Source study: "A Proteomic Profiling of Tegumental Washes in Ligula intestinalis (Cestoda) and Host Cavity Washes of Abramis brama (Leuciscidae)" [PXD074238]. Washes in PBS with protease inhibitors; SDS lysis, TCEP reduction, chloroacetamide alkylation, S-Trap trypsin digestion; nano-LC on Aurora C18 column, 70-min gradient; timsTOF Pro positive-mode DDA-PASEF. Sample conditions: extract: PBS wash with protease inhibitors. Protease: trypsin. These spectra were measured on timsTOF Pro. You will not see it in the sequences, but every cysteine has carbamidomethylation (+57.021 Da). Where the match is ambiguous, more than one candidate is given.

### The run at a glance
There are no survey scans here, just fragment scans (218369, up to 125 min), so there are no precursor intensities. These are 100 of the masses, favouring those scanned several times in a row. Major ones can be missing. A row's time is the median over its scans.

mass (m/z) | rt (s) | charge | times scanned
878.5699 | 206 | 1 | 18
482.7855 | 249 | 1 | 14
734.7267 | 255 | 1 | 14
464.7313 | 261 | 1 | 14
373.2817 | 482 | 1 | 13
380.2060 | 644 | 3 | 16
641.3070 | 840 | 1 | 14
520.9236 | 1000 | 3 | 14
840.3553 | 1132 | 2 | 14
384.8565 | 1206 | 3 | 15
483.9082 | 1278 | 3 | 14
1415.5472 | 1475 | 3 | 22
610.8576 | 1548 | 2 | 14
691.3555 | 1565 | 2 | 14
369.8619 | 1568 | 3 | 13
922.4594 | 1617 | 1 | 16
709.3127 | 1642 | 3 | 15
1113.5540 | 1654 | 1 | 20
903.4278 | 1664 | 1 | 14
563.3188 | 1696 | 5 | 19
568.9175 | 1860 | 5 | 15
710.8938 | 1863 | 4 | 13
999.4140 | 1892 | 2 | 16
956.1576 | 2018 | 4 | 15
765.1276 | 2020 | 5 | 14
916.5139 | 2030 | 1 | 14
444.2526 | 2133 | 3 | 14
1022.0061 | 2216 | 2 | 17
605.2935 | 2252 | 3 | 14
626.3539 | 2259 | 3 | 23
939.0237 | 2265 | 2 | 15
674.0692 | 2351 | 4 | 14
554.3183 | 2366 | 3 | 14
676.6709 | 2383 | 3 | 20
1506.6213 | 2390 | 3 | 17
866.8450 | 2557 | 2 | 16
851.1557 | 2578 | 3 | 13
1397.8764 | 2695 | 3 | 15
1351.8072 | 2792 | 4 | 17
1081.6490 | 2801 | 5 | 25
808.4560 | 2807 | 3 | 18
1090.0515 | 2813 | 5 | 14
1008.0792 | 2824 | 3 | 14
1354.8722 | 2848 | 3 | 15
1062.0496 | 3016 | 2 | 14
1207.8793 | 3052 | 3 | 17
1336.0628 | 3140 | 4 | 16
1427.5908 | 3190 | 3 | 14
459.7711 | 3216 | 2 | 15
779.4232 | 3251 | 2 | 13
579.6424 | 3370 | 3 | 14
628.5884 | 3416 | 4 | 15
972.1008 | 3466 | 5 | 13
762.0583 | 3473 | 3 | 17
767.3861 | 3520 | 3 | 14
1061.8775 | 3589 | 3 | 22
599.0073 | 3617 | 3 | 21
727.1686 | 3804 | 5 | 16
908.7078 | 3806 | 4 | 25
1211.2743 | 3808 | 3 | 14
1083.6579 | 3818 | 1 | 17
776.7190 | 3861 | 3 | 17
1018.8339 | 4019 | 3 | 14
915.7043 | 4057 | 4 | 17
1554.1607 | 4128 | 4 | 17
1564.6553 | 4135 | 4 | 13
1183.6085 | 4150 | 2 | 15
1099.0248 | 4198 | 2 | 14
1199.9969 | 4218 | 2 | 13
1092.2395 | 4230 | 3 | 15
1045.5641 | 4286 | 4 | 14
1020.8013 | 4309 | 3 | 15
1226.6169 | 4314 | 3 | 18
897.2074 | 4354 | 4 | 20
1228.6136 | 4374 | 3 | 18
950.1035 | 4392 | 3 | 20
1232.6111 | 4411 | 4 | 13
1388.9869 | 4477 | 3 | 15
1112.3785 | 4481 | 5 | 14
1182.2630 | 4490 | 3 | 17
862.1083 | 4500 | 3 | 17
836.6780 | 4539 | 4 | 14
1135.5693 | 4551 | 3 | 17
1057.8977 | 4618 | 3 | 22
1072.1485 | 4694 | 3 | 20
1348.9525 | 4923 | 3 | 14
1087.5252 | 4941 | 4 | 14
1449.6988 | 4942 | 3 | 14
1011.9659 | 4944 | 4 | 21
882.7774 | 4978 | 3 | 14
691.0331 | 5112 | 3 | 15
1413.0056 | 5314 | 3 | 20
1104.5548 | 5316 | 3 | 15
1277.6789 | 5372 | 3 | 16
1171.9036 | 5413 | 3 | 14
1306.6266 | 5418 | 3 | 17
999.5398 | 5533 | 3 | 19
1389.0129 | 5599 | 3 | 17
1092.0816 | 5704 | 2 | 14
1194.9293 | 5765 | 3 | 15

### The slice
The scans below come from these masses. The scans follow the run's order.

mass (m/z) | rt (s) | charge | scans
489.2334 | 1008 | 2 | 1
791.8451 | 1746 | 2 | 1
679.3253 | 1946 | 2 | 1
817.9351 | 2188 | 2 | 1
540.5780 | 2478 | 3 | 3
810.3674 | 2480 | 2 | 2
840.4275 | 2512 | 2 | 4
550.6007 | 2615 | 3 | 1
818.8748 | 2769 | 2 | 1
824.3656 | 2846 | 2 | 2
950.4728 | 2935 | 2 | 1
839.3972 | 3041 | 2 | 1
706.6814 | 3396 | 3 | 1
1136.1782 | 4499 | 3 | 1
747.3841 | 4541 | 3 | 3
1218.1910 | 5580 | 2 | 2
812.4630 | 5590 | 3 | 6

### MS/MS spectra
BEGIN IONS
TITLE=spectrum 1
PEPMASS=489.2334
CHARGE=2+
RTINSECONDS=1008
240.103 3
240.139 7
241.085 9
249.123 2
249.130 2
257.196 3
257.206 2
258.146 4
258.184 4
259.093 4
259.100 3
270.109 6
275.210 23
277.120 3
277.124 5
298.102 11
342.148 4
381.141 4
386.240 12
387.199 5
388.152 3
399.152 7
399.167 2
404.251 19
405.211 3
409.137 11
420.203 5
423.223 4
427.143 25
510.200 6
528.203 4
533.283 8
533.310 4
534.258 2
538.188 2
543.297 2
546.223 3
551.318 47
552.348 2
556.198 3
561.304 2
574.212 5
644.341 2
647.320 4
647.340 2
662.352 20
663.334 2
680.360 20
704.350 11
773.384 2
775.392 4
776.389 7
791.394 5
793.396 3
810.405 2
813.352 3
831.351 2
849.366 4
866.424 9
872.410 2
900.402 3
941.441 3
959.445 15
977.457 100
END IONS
Sequence: [-17.0265]-QGEEFEKK, probability 99%
Labelled peaks: {"p": 977.46, "y(4)": 551.32, "b(4)": 427.14, "y(2)": 275.21, "y(5)": 680.36, "y(5)-H2O": 662.35, "y(3)": 404.25, "y(3)-H2O": 386.24, "b(4)-H2O": 409.14, "b(3)": 298.10, "y(7)": 866.42, "a(4)": 399.15, "a(3)": 270.11, "b(5)": 574.21, "y(6)-H2O": 791.39, "internal EE": 259.09, "internal EK": 258.15, "y(2)-NH3": 258.18, "y(4)-H2O": 533.31, "y(2)-H2O": 257.20, "b(5)-H2O": 556.20, "internal EF": 277.12, "y(6) 2+": 405.21, "b(7)": 831.35, "internal EF-CO": 249.12, "internal EFEK": 534.26, "y(5)-NH3": 663.33}

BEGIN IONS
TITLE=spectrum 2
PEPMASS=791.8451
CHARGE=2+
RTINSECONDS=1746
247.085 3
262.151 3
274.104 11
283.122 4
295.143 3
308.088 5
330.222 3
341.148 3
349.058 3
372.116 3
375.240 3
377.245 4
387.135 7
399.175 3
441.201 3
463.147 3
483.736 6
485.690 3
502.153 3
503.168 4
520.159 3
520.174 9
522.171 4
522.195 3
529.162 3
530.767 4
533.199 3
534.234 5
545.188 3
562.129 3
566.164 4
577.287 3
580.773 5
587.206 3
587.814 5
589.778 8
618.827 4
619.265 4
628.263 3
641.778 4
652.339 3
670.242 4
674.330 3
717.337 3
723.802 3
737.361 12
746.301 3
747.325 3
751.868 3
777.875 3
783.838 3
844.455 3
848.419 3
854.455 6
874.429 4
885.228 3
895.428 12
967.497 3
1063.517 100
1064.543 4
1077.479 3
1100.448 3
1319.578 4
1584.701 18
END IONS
Sequence: DGTMDPAGTCTTLSR, probability 99%
Labelled peaks: {"y(10)": 1063.52, "y(8)": 895.43, "y(6)": 737.36, "b(3)": 274.10, "b(5)": 520.17, "y(11) 2+": 589.78, "b(4)-H2O": 387.14, "y(9) 2+": 483.74, "y(11)-H2O 2+": 580.77, "b(7)-H2O": 670.24, "b(5)-H2O": 502.15, "internal DPAG": 341.15, "y(2)": 262.15, "y(3)": 375.24}

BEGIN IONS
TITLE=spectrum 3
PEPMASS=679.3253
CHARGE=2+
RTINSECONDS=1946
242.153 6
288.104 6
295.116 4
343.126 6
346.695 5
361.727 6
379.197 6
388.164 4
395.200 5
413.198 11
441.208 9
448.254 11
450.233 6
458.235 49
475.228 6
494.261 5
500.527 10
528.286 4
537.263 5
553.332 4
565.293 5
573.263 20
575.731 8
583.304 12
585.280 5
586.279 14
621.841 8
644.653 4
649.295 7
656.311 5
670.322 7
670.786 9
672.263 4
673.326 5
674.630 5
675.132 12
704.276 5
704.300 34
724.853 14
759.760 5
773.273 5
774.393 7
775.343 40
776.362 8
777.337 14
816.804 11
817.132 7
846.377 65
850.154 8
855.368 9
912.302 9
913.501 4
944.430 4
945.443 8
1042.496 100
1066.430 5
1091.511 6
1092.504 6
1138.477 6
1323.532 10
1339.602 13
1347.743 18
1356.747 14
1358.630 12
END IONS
Sequence: VSEPVAAMDPADR, probability 99%
Labelled peaks: {"y(10)": 1042.50, "y(8)": 846.38, "y(4)": 458.24, "y(7)": 775.34, "y(6)": 704.30, "y(5)": 573.26, "y(11) 2+": 586.28, "b(6)": 583.30, "b(4)": 413.20, "y(4)-NH3": 441.21, "y(9)": 945.44, "p-H2O 2+": 670.32, "b(6)-H2O": 565.29, "b(5)-H2O": 494.26}

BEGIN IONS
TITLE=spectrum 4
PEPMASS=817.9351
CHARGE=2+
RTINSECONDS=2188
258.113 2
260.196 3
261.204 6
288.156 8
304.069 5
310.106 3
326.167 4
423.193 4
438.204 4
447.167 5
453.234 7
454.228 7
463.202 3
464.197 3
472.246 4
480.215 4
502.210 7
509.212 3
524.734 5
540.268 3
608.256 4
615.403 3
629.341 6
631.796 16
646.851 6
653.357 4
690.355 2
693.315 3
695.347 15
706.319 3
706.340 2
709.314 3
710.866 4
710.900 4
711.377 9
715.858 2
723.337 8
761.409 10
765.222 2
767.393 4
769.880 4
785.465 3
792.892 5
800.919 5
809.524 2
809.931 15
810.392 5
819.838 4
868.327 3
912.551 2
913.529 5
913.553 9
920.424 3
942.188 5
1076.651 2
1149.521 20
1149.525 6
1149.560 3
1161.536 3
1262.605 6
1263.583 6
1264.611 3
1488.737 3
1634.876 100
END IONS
Sequence: LTQENHPEAELILK, probability 85% or another sequence or form, probability 15%
Labelled peaks: {"p": 1634.88, "b(10)": 1149.52, "b(11) 2+": 631.80, "a(6)": 695.35, "y(13) 2+": 761.41, "b(6)": 723.34, "b(4)-H2O": 454.23, "b(11)": 1262.61, "y(11) 2+": 646.85, "y(12) 2+": 710.87, "internal PEAELI": 653.36, "b(3)-NH3": 326.17, "b(4)": 472.25, "y(5)": 615.40, "internal QENH": 509.21, "internal PEAEL": 540.27, "b(6)-NH3": 706.32, "y(2)": 260.20, "y(8)": 912.55}

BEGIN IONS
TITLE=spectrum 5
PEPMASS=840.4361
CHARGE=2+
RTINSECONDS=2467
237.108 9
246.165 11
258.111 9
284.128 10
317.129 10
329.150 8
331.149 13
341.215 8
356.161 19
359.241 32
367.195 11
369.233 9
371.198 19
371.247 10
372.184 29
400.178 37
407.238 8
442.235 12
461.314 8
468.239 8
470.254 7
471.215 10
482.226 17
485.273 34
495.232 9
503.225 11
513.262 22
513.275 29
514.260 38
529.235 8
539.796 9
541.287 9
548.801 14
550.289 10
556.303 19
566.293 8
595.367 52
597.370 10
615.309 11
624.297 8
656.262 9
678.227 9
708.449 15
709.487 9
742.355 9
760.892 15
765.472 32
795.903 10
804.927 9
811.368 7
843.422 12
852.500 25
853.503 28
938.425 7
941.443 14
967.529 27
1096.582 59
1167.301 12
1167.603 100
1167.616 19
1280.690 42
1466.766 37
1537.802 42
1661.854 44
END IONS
Sequence: AAAGELAEDSGLHVLAR, probability 99%
Labelled peaks: {"y(10)": 1096.58, "y(5)": 595.37, "y(12)": 1280.69, "y(15)": 1537.80, "y(14)": 1466.77, "b(5)": 400.18, "a(6)": 485.27, "y(7)": 765.47, "y(3)": 359.24, "a(5)": 372.18, "y(8) iso1": 853.50, "y(9)": 967.53, "y(8)": 852.50, "b(6)": 513.26, "y(11)": 1167.62, "y(6)": 708.45, "y(15)-NH3 2+": 760.89, "y(10) 2+": 548.80, "y(16)-H2O 2+": 795.90, "y(10)-H2O 2+": 539.80, "y(16) 2+": 804.93, "internal GLHV": 407.24, "b(7)-H2O": 566.29}

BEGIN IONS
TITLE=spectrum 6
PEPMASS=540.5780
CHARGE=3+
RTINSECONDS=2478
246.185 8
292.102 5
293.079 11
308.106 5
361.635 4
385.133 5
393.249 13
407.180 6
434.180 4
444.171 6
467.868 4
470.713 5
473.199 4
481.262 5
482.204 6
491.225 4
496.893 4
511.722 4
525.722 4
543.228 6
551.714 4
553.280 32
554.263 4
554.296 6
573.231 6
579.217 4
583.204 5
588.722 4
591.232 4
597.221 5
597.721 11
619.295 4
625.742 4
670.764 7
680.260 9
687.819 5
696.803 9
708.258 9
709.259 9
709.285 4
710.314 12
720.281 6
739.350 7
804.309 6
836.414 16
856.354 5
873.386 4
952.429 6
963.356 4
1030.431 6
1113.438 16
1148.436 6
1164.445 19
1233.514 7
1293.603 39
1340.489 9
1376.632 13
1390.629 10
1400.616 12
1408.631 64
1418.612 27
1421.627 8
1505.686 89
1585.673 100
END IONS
Sequence: NPDGDREPWCFVK, probability 99%
Labelled peaks: {"y(12)": 1505.69, "y(11)": 1408.63, "y(10)": 1293.60, "y(4)": 553.28, "y(6)": 836.41, "y(3)": 393.25, "y(11)-H2O": 1390.63, "internal PWC": 444.17, "internal PDGD": 385.13, "b(9)-NH3 2+": 525.72}

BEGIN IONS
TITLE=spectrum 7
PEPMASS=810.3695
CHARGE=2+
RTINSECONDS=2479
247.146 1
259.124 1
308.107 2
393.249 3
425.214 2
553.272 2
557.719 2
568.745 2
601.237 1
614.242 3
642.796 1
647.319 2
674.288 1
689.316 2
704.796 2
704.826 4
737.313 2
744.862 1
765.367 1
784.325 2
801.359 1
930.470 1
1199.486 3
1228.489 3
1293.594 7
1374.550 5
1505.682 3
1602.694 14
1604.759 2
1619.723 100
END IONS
Same neutral mass as scan 6, at another charge and at about the same time. The peaks in common include that scan's y(3), y(4), y(10) and y(12).
Sequence: NPDGDREPWCFVK, probability 99%
Labelled peaks: {"p": 1619.72, "y(10)": 1293.59, "b(11)": 1374.55, "y(11) 2+": 704.83, "b(10) 2+": 614.24, "y(12)": 1505.68, "y(3)": 393.25, "y(4)": 553.27, "b(12) 2+": 737.31, "b(7)": 784.33, "y(10) 2+": 647.32, "p-H2O 2+": 801.36}

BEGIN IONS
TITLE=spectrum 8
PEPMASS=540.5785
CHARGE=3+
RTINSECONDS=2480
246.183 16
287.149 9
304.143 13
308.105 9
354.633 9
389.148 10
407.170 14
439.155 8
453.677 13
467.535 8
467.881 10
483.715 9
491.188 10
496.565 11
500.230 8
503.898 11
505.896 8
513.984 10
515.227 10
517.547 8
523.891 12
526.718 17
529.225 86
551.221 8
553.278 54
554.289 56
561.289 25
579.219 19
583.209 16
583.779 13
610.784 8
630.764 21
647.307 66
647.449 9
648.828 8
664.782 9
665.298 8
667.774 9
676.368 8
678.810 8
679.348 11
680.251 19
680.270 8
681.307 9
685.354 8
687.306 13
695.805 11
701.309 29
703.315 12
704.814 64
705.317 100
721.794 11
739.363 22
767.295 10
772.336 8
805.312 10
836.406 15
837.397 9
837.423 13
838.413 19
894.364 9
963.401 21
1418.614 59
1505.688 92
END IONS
Same precursor as scan 6 and at about the same time. The peaks in common include scan 6's y(4), y(6) and y(12).
Sequence: NPDGDREPWCFVK, probability 99%
Labelled peaks: {"y(11) 2+ iso1": 705.32, "y(12)": 1505.69, "y(10) 2+": 647.31, "y(11) 2+": 704.81, "y(4)": 553.28, "y(8) 2+": 561.29, "y(5)": 739.36, "y(2)": 246.18, "y(6)": 836.41, "y(11)-H2O 2+": 695.81, "b(7)-NH3": 767.30}

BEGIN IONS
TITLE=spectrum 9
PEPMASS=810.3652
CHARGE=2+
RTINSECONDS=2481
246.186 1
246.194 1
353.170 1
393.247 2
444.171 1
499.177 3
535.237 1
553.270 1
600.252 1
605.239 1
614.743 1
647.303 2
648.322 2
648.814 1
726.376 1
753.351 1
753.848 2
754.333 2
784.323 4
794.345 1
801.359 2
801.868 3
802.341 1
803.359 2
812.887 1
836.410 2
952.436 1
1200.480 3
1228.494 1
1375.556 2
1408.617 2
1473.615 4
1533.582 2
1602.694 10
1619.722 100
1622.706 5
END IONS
Same neutral mass as scan 8, in a different charge state and at about the same time. Recurring here: that scan's y(2), y(4), y(6) and y(10) 2+.
Sequence: NPDGDREPWCFVK, probability 99%
Labelled peaks: {"p": 1619.72, "b(7)": 784.32, "b(12)": 1473.62, "p-NH3 2+": 801.87, "b(5)": 499.18, "y(11)": 1408.62, "y(3)": 393.25, "y(10) 2+": 647.30, "y(12) 2+ iso1": 753.85, "p-H2O 2+": 801.36, "y(6)": 836.41, "y(4)": 553.27, "y(12) 2+": 753.35, "b(10)-H2O 2+": 605.24, "y(2)": 246.19}

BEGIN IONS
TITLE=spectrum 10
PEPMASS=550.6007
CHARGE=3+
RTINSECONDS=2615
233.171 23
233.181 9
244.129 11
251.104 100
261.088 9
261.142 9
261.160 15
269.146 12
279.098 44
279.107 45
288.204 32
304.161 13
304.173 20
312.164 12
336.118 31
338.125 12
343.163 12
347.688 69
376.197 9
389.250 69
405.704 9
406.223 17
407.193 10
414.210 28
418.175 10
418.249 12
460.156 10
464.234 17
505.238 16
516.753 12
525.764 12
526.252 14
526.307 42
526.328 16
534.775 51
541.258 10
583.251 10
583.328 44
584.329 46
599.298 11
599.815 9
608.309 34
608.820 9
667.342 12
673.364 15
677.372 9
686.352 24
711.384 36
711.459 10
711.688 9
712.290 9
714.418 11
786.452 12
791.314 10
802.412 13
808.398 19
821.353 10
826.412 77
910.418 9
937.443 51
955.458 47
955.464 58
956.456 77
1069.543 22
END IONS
Sequence: DYGVFLEDQGHTLR, probability 99%
Labelled peaks: {"a(2)": 251.10, "y(7)": 826.41, "y(6)-NH3 2+": 347.69, "y(3)": 389.25, "y(9) 2+": 534.78, "y(8)-H2O": 937.44, "y(8)": 955.46, "b(2)": 279.10, "y(5)": 583.33, "y(4)": 526.31, "y(6)": 711.38, "y(10) 2+": 608.31, "y(2)": 288.20, "b(3)": 336.12, "y(12) 2+": 686.35, "y(7)-H2O": 808.40, "internal FL": 261.16, "y(9)-H2O 2+": 525.76, "y(10)-H2O 2+": 599.30, "b(2)-H2O": 261.09}

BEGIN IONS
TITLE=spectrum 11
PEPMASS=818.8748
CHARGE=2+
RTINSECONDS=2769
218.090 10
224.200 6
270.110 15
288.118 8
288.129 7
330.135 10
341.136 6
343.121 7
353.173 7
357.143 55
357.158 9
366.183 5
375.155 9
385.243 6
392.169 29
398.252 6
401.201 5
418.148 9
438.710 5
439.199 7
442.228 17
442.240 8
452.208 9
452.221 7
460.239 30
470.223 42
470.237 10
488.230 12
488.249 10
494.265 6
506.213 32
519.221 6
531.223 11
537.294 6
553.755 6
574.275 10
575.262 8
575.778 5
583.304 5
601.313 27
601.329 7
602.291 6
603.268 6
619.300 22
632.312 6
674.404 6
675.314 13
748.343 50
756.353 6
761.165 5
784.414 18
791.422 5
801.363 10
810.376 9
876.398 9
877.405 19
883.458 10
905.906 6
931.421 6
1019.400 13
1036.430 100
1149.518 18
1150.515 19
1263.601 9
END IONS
Sequence: DTASLICQELNCGR, probability 99%
Labelled peaks: {"y(8)": 1036.43, "b(4)-H2O": 357.14, "y(6)": 748.34, "b(5)-H2O": 470.22, "y(4)": 506.21, "a(5)": 460.24, "y(3)": 392.17, "b(6)": 601.31, "y(5)": 619.30, "y(9) iso1": 1150.52, "y(9)": 1149.52, "b(3)-H2O": 270.11, "y(11) 2+": 675.31, "y(8)-NH3": 1019.40, "b(5)": 488.23, "internal ICQE": 531.22, "b(4)": 375.16, "p-NH3 2+": 810.38, "y(7)": 876.40, "b(3)": 288.12, "y(9) 2+": 575.26, "internal ASLI": 385.24, "y(7) 2+": 438.71, "b(6)-H2O": 583.30}

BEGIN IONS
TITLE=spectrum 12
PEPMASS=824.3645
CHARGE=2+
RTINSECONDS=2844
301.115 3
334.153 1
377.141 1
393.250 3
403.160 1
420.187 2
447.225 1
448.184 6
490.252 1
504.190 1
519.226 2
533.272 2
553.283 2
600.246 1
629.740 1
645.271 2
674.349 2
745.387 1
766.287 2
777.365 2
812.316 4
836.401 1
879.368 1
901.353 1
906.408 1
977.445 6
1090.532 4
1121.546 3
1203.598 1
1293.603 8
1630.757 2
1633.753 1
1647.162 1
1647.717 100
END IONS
Sequence: [+27.9949]-NPDGDREPWCFVK, probability 40% or another sequence or form, probability 60%
Labelled peaks: {"p": 1647.72, "y(10)": 1293.60, "b(7)": 812.32, "y(8)": 1121.55, "y(3)": 393.25, "y(4)": 553.28, "y(6)": 836.40}

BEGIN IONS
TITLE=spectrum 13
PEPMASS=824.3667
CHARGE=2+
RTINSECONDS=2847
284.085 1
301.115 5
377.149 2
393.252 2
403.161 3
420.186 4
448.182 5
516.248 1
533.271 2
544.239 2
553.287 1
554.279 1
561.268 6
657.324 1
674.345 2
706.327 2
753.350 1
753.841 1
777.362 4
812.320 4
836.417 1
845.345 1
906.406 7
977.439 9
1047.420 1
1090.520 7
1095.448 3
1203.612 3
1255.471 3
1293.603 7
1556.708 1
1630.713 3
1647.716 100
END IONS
Sequence: [+27.9949]-NPDGDREPWCFVK, probability 40% or another sequence or form, probability 60%
Labelled peaks: {"y(10)": 1293.60, "b(7)": 812.32, "b(9)": 1095.45, "b(10)": 1255.47, "y(3)": 393.25, "y(6)": 836.42, "y(4)": 553.29, "y(12) 2+": 753.35}

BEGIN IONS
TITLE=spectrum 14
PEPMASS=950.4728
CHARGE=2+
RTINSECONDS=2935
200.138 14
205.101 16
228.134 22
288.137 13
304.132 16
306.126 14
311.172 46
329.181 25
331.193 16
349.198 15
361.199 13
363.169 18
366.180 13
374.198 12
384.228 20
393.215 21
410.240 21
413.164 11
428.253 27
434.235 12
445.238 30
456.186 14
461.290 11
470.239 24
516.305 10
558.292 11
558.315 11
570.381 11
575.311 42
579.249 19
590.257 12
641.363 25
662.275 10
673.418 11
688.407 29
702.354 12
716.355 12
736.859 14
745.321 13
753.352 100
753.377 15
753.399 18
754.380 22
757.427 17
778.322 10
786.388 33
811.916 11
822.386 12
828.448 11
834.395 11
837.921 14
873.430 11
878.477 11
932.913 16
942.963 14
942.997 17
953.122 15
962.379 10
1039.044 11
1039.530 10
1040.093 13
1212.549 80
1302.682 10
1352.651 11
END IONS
Sequence: NITVFLSDASVPGEGEHK, probability 90%
Labelled peaks: {"y(7)": 753.35, "y(12)": 1212.55, "b(3)-H2O": 311.17, "b(5)": 575.31, "y(15) 2+": 786.39, "b(6)": 688.41, "b(4)": 428.25, "b(3)": 329.18, "y(4)": 470.24, "b(2)": 228.13, "b(4)-H2O": 410.24, "b(7)-H2O": 757.43, "a(2)": 200.14, "y(14) 2+": 736.86, "b(5)-NH3": 558.29, "y(8)-H2O": 834.40, "b(8)-NH3": 873.43}

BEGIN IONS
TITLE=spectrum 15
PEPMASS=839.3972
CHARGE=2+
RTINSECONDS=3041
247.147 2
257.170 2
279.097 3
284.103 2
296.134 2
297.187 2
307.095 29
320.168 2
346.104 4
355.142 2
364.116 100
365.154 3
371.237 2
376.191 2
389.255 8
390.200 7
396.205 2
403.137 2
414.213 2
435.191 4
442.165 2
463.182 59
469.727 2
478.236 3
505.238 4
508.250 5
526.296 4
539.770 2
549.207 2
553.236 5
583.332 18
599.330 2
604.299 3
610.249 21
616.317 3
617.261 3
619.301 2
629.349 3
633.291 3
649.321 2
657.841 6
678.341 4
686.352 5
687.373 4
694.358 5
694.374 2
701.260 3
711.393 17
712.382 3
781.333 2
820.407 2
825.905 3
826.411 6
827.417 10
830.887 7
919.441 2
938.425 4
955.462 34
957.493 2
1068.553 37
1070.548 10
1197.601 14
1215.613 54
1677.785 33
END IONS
Relative to scan 10, this peptide measures about 28.00 Da heavier. Shared peaks include scan 10's y(3), y(5), y(6), y(7), y(8) and y(12) 2+. Shifted by that mass: that scan's b(2) to 307.10, b(3) to 364.12.
Sequence: [+27.9949]-DYGVFLEDQGHTLR, probability 90%
Labelled peaks: {"b(3)": 364.12, "b(4)": 463.18, "y(10)": 1215.61, "y(9)": 1068.55, "y(8)": 955.46, "p": 1677.79, "b(2)": 307.10, "b(5)": 610.25, "y(5)": 583.33, "y(6)": 711.39, "y(10)-H2O": 1197.60, "y(3)": 389.26, "internal FLE": 390.20, "p-NH3 2+": 830.89, "y(11) 2+": 657.84, "y(7)": 826.41, "y(12) 2+": 686.35, "y(6)-NH3": 694.36, "b(3)-H2O": 346.10, "a(4)": 435.19, "y(8)-NH3": 938.43, "y(8) 2+": 478.24, "a(2)": 279.10, "internal VF": 247.15, "internal GHT": 296.13, "y(3)-H2O": 371.24, "y(11)-NH3 2+": 649.32, "y(8)-NH3 2+": 469.73}

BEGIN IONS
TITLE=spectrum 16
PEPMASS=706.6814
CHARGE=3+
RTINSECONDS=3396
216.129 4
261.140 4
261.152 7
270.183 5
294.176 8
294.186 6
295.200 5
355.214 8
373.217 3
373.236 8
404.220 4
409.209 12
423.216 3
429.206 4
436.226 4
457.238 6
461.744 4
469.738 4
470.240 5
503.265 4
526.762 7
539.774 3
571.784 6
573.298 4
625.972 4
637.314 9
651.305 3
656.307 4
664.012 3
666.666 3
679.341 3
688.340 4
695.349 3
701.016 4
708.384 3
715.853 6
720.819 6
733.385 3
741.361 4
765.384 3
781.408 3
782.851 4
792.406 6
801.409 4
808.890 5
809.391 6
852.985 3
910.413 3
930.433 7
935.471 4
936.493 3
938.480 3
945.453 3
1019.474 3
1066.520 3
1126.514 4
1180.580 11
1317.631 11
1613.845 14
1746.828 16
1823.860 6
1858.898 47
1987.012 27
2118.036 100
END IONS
Sequence: MKLEADLHNMQGLVEDFK, probability 99%
Labelled peaks: {"p": 2118.04, "y(16)": 1858.90, "y(17)": 1987.01, "y(3)": 409.21, "y(11)": 1317.63, "y(10)": 1180.58, "y(5)": 637.31, "b(3)-H2O": 355.21, "b(9) 2+": 526.76, "y(12) 2+": 715.85, "y(14) 2+ iso1": 809.39, "y(2)": 294.19, "internal GLV": 270.18, "b(8) 2+ iso1": 470.24, "y(14) 2+": 808.89, "b(8) 2+": 469.74, "b(13) 2+": 741.36, "b(11) 2+": 656.31, "b(7)": 801.41, "p-NH3 3+": 701.02, "y(8)": 935.47, "b(6)": 688.34, "y(7) 2+": 404.22, "b(5)": 573.30, "y(6)-NH3": 733.39, "y(9)": 1066.52, "b(8)": 938.48}

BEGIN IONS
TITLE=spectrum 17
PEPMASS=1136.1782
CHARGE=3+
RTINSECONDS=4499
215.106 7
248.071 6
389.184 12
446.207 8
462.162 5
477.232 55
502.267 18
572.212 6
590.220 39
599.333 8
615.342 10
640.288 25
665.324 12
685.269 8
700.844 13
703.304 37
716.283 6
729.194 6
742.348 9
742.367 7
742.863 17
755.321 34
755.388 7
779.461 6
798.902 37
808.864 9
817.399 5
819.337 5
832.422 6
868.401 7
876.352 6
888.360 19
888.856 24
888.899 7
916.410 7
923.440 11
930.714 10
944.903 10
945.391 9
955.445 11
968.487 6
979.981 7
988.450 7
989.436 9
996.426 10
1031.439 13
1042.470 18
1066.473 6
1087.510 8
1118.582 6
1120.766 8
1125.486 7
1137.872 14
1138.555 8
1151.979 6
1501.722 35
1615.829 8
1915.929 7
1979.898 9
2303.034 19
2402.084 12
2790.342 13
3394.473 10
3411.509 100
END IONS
Sequence: VKCGQFDGLVELATICALCNDSSLDYNESK, probability 90%
Labelled peaks: {"y(4)": 477.23, "b(14)-NH3": 1501.72, "y(6)": 755.32, "y(5)": 640.29, "y(15) 2+ iso1": 888.86, "y(20)": 2303.03, "y(15) 2+": 888.36, "y(9)": 1042.47, "b(13)-NH3 2+": 700.84, "y(21)": 2402.08, "b(12)-NH3 2+": 665.32, "y(8)": 955.45, "b(17)-NH3 2+": 923.44, "y(16) 2+": 944.90, "internal ATIC": 446.21, "y(19) 2+": 1087.51, "b(9)-NH3": 988.45, "b(18)-NH3 2+": 979.98, "y(7)": 868.40, "y(12) 2+": 716.28}

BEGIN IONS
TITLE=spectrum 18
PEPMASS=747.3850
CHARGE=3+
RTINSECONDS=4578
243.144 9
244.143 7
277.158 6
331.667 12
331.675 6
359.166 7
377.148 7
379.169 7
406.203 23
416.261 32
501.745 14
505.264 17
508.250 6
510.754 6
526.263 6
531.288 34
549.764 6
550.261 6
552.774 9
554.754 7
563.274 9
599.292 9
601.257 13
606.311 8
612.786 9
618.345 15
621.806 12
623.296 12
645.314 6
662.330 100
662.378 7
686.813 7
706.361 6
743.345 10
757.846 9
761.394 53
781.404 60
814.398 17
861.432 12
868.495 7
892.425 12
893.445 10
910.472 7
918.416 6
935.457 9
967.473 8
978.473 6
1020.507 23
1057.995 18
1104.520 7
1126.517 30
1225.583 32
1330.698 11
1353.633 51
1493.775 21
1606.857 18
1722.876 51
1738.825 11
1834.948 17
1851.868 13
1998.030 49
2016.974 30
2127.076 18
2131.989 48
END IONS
Sequence: LEYLDLYLIHWPYAFQR, probability 99%
Labelled peaks: {"y(6)": 781.40, "y(15)": 1998.03, "b(3)": 406.20, "y(11)": 1493.78, "y(16)": 2127.08, "y(12)": 1606.86, "y(14)": 1834.95, "internal YLDL": 505.26, "y(13) 2+": 861.43, "y(10)": 1330.70, "y(8) 2+": 552.77, "y(7)": 967.47, "y(8)": 1104.52, "b(7)": 910.47}

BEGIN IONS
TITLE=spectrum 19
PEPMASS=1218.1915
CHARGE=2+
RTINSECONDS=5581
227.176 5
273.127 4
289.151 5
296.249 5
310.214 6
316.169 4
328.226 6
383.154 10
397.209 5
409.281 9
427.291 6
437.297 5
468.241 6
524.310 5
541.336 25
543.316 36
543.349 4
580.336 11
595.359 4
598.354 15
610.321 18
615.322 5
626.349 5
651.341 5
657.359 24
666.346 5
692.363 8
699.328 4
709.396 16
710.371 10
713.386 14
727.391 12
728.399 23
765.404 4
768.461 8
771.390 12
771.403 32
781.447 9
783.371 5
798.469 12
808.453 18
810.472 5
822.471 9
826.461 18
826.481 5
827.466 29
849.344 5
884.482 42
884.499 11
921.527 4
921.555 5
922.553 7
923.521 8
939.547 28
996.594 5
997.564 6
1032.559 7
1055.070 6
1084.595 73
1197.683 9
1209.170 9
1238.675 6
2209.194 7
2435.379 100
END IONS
Sequence: unassigned

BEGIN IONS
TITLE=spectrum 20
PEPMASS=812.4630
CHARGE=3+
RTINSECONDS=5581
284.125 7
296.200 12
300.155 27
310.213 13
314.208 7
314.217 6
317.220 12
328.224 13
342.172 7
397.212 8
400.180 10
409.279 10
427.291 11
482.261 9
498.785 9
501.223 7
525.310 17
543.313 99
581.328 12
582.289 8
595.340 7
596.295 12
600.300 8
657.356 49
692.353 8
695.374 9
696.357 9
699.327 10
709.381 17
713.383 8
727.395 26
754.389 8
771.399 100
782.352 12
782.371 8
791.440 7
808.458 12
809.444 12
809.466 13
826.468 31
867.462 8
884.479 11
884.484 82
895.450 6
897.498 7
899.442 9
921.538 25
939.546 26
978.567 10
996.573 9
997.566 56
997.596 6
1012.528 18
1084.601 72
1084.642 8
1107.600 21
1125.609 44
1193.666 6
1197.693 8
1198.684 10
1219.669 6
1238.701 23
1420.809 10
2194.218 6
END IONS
Sequence: not identified

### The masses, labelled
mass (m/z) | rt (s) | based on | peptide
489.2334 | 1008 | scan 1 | [-17.0265]-QGEEFEKK
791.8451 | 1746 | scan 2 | DGTMDPAGTCTTLSR
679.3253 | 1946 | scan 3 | VSEPVAAMDPADR
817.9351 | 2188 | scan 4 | LTQENHPEAELILK
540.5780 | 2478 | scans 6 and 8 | NPDGDREPWCFVK
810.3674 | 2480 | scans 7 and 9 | NPDGDREPWCFVK
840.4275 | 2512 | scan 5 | AAAGELAEDSGLHVLAR
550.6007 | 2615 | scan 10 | DYGVFLEDQGHTLR
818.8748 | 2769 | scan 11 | DTASLICQELNCGR
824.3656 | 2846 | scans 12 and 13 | [+27.9949]-NPDGDREPWCFVK (only a guess)
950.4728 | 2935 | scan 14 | NITVFLSDASVPGEGEHK
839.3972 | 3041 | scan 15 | [+27.9949]-DYGVFLEDQGHTLR
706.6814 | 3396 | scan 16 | MKLEADLHNMQGLVEDFK
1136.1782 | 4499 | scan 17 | VKCGQFDGLVELATICALCNDSSLDYNESK
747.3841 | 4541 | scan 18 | LEYLDLYLIHWPYAFQR
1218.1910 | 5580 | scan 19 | unassigned
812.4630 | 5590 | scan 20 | unassigned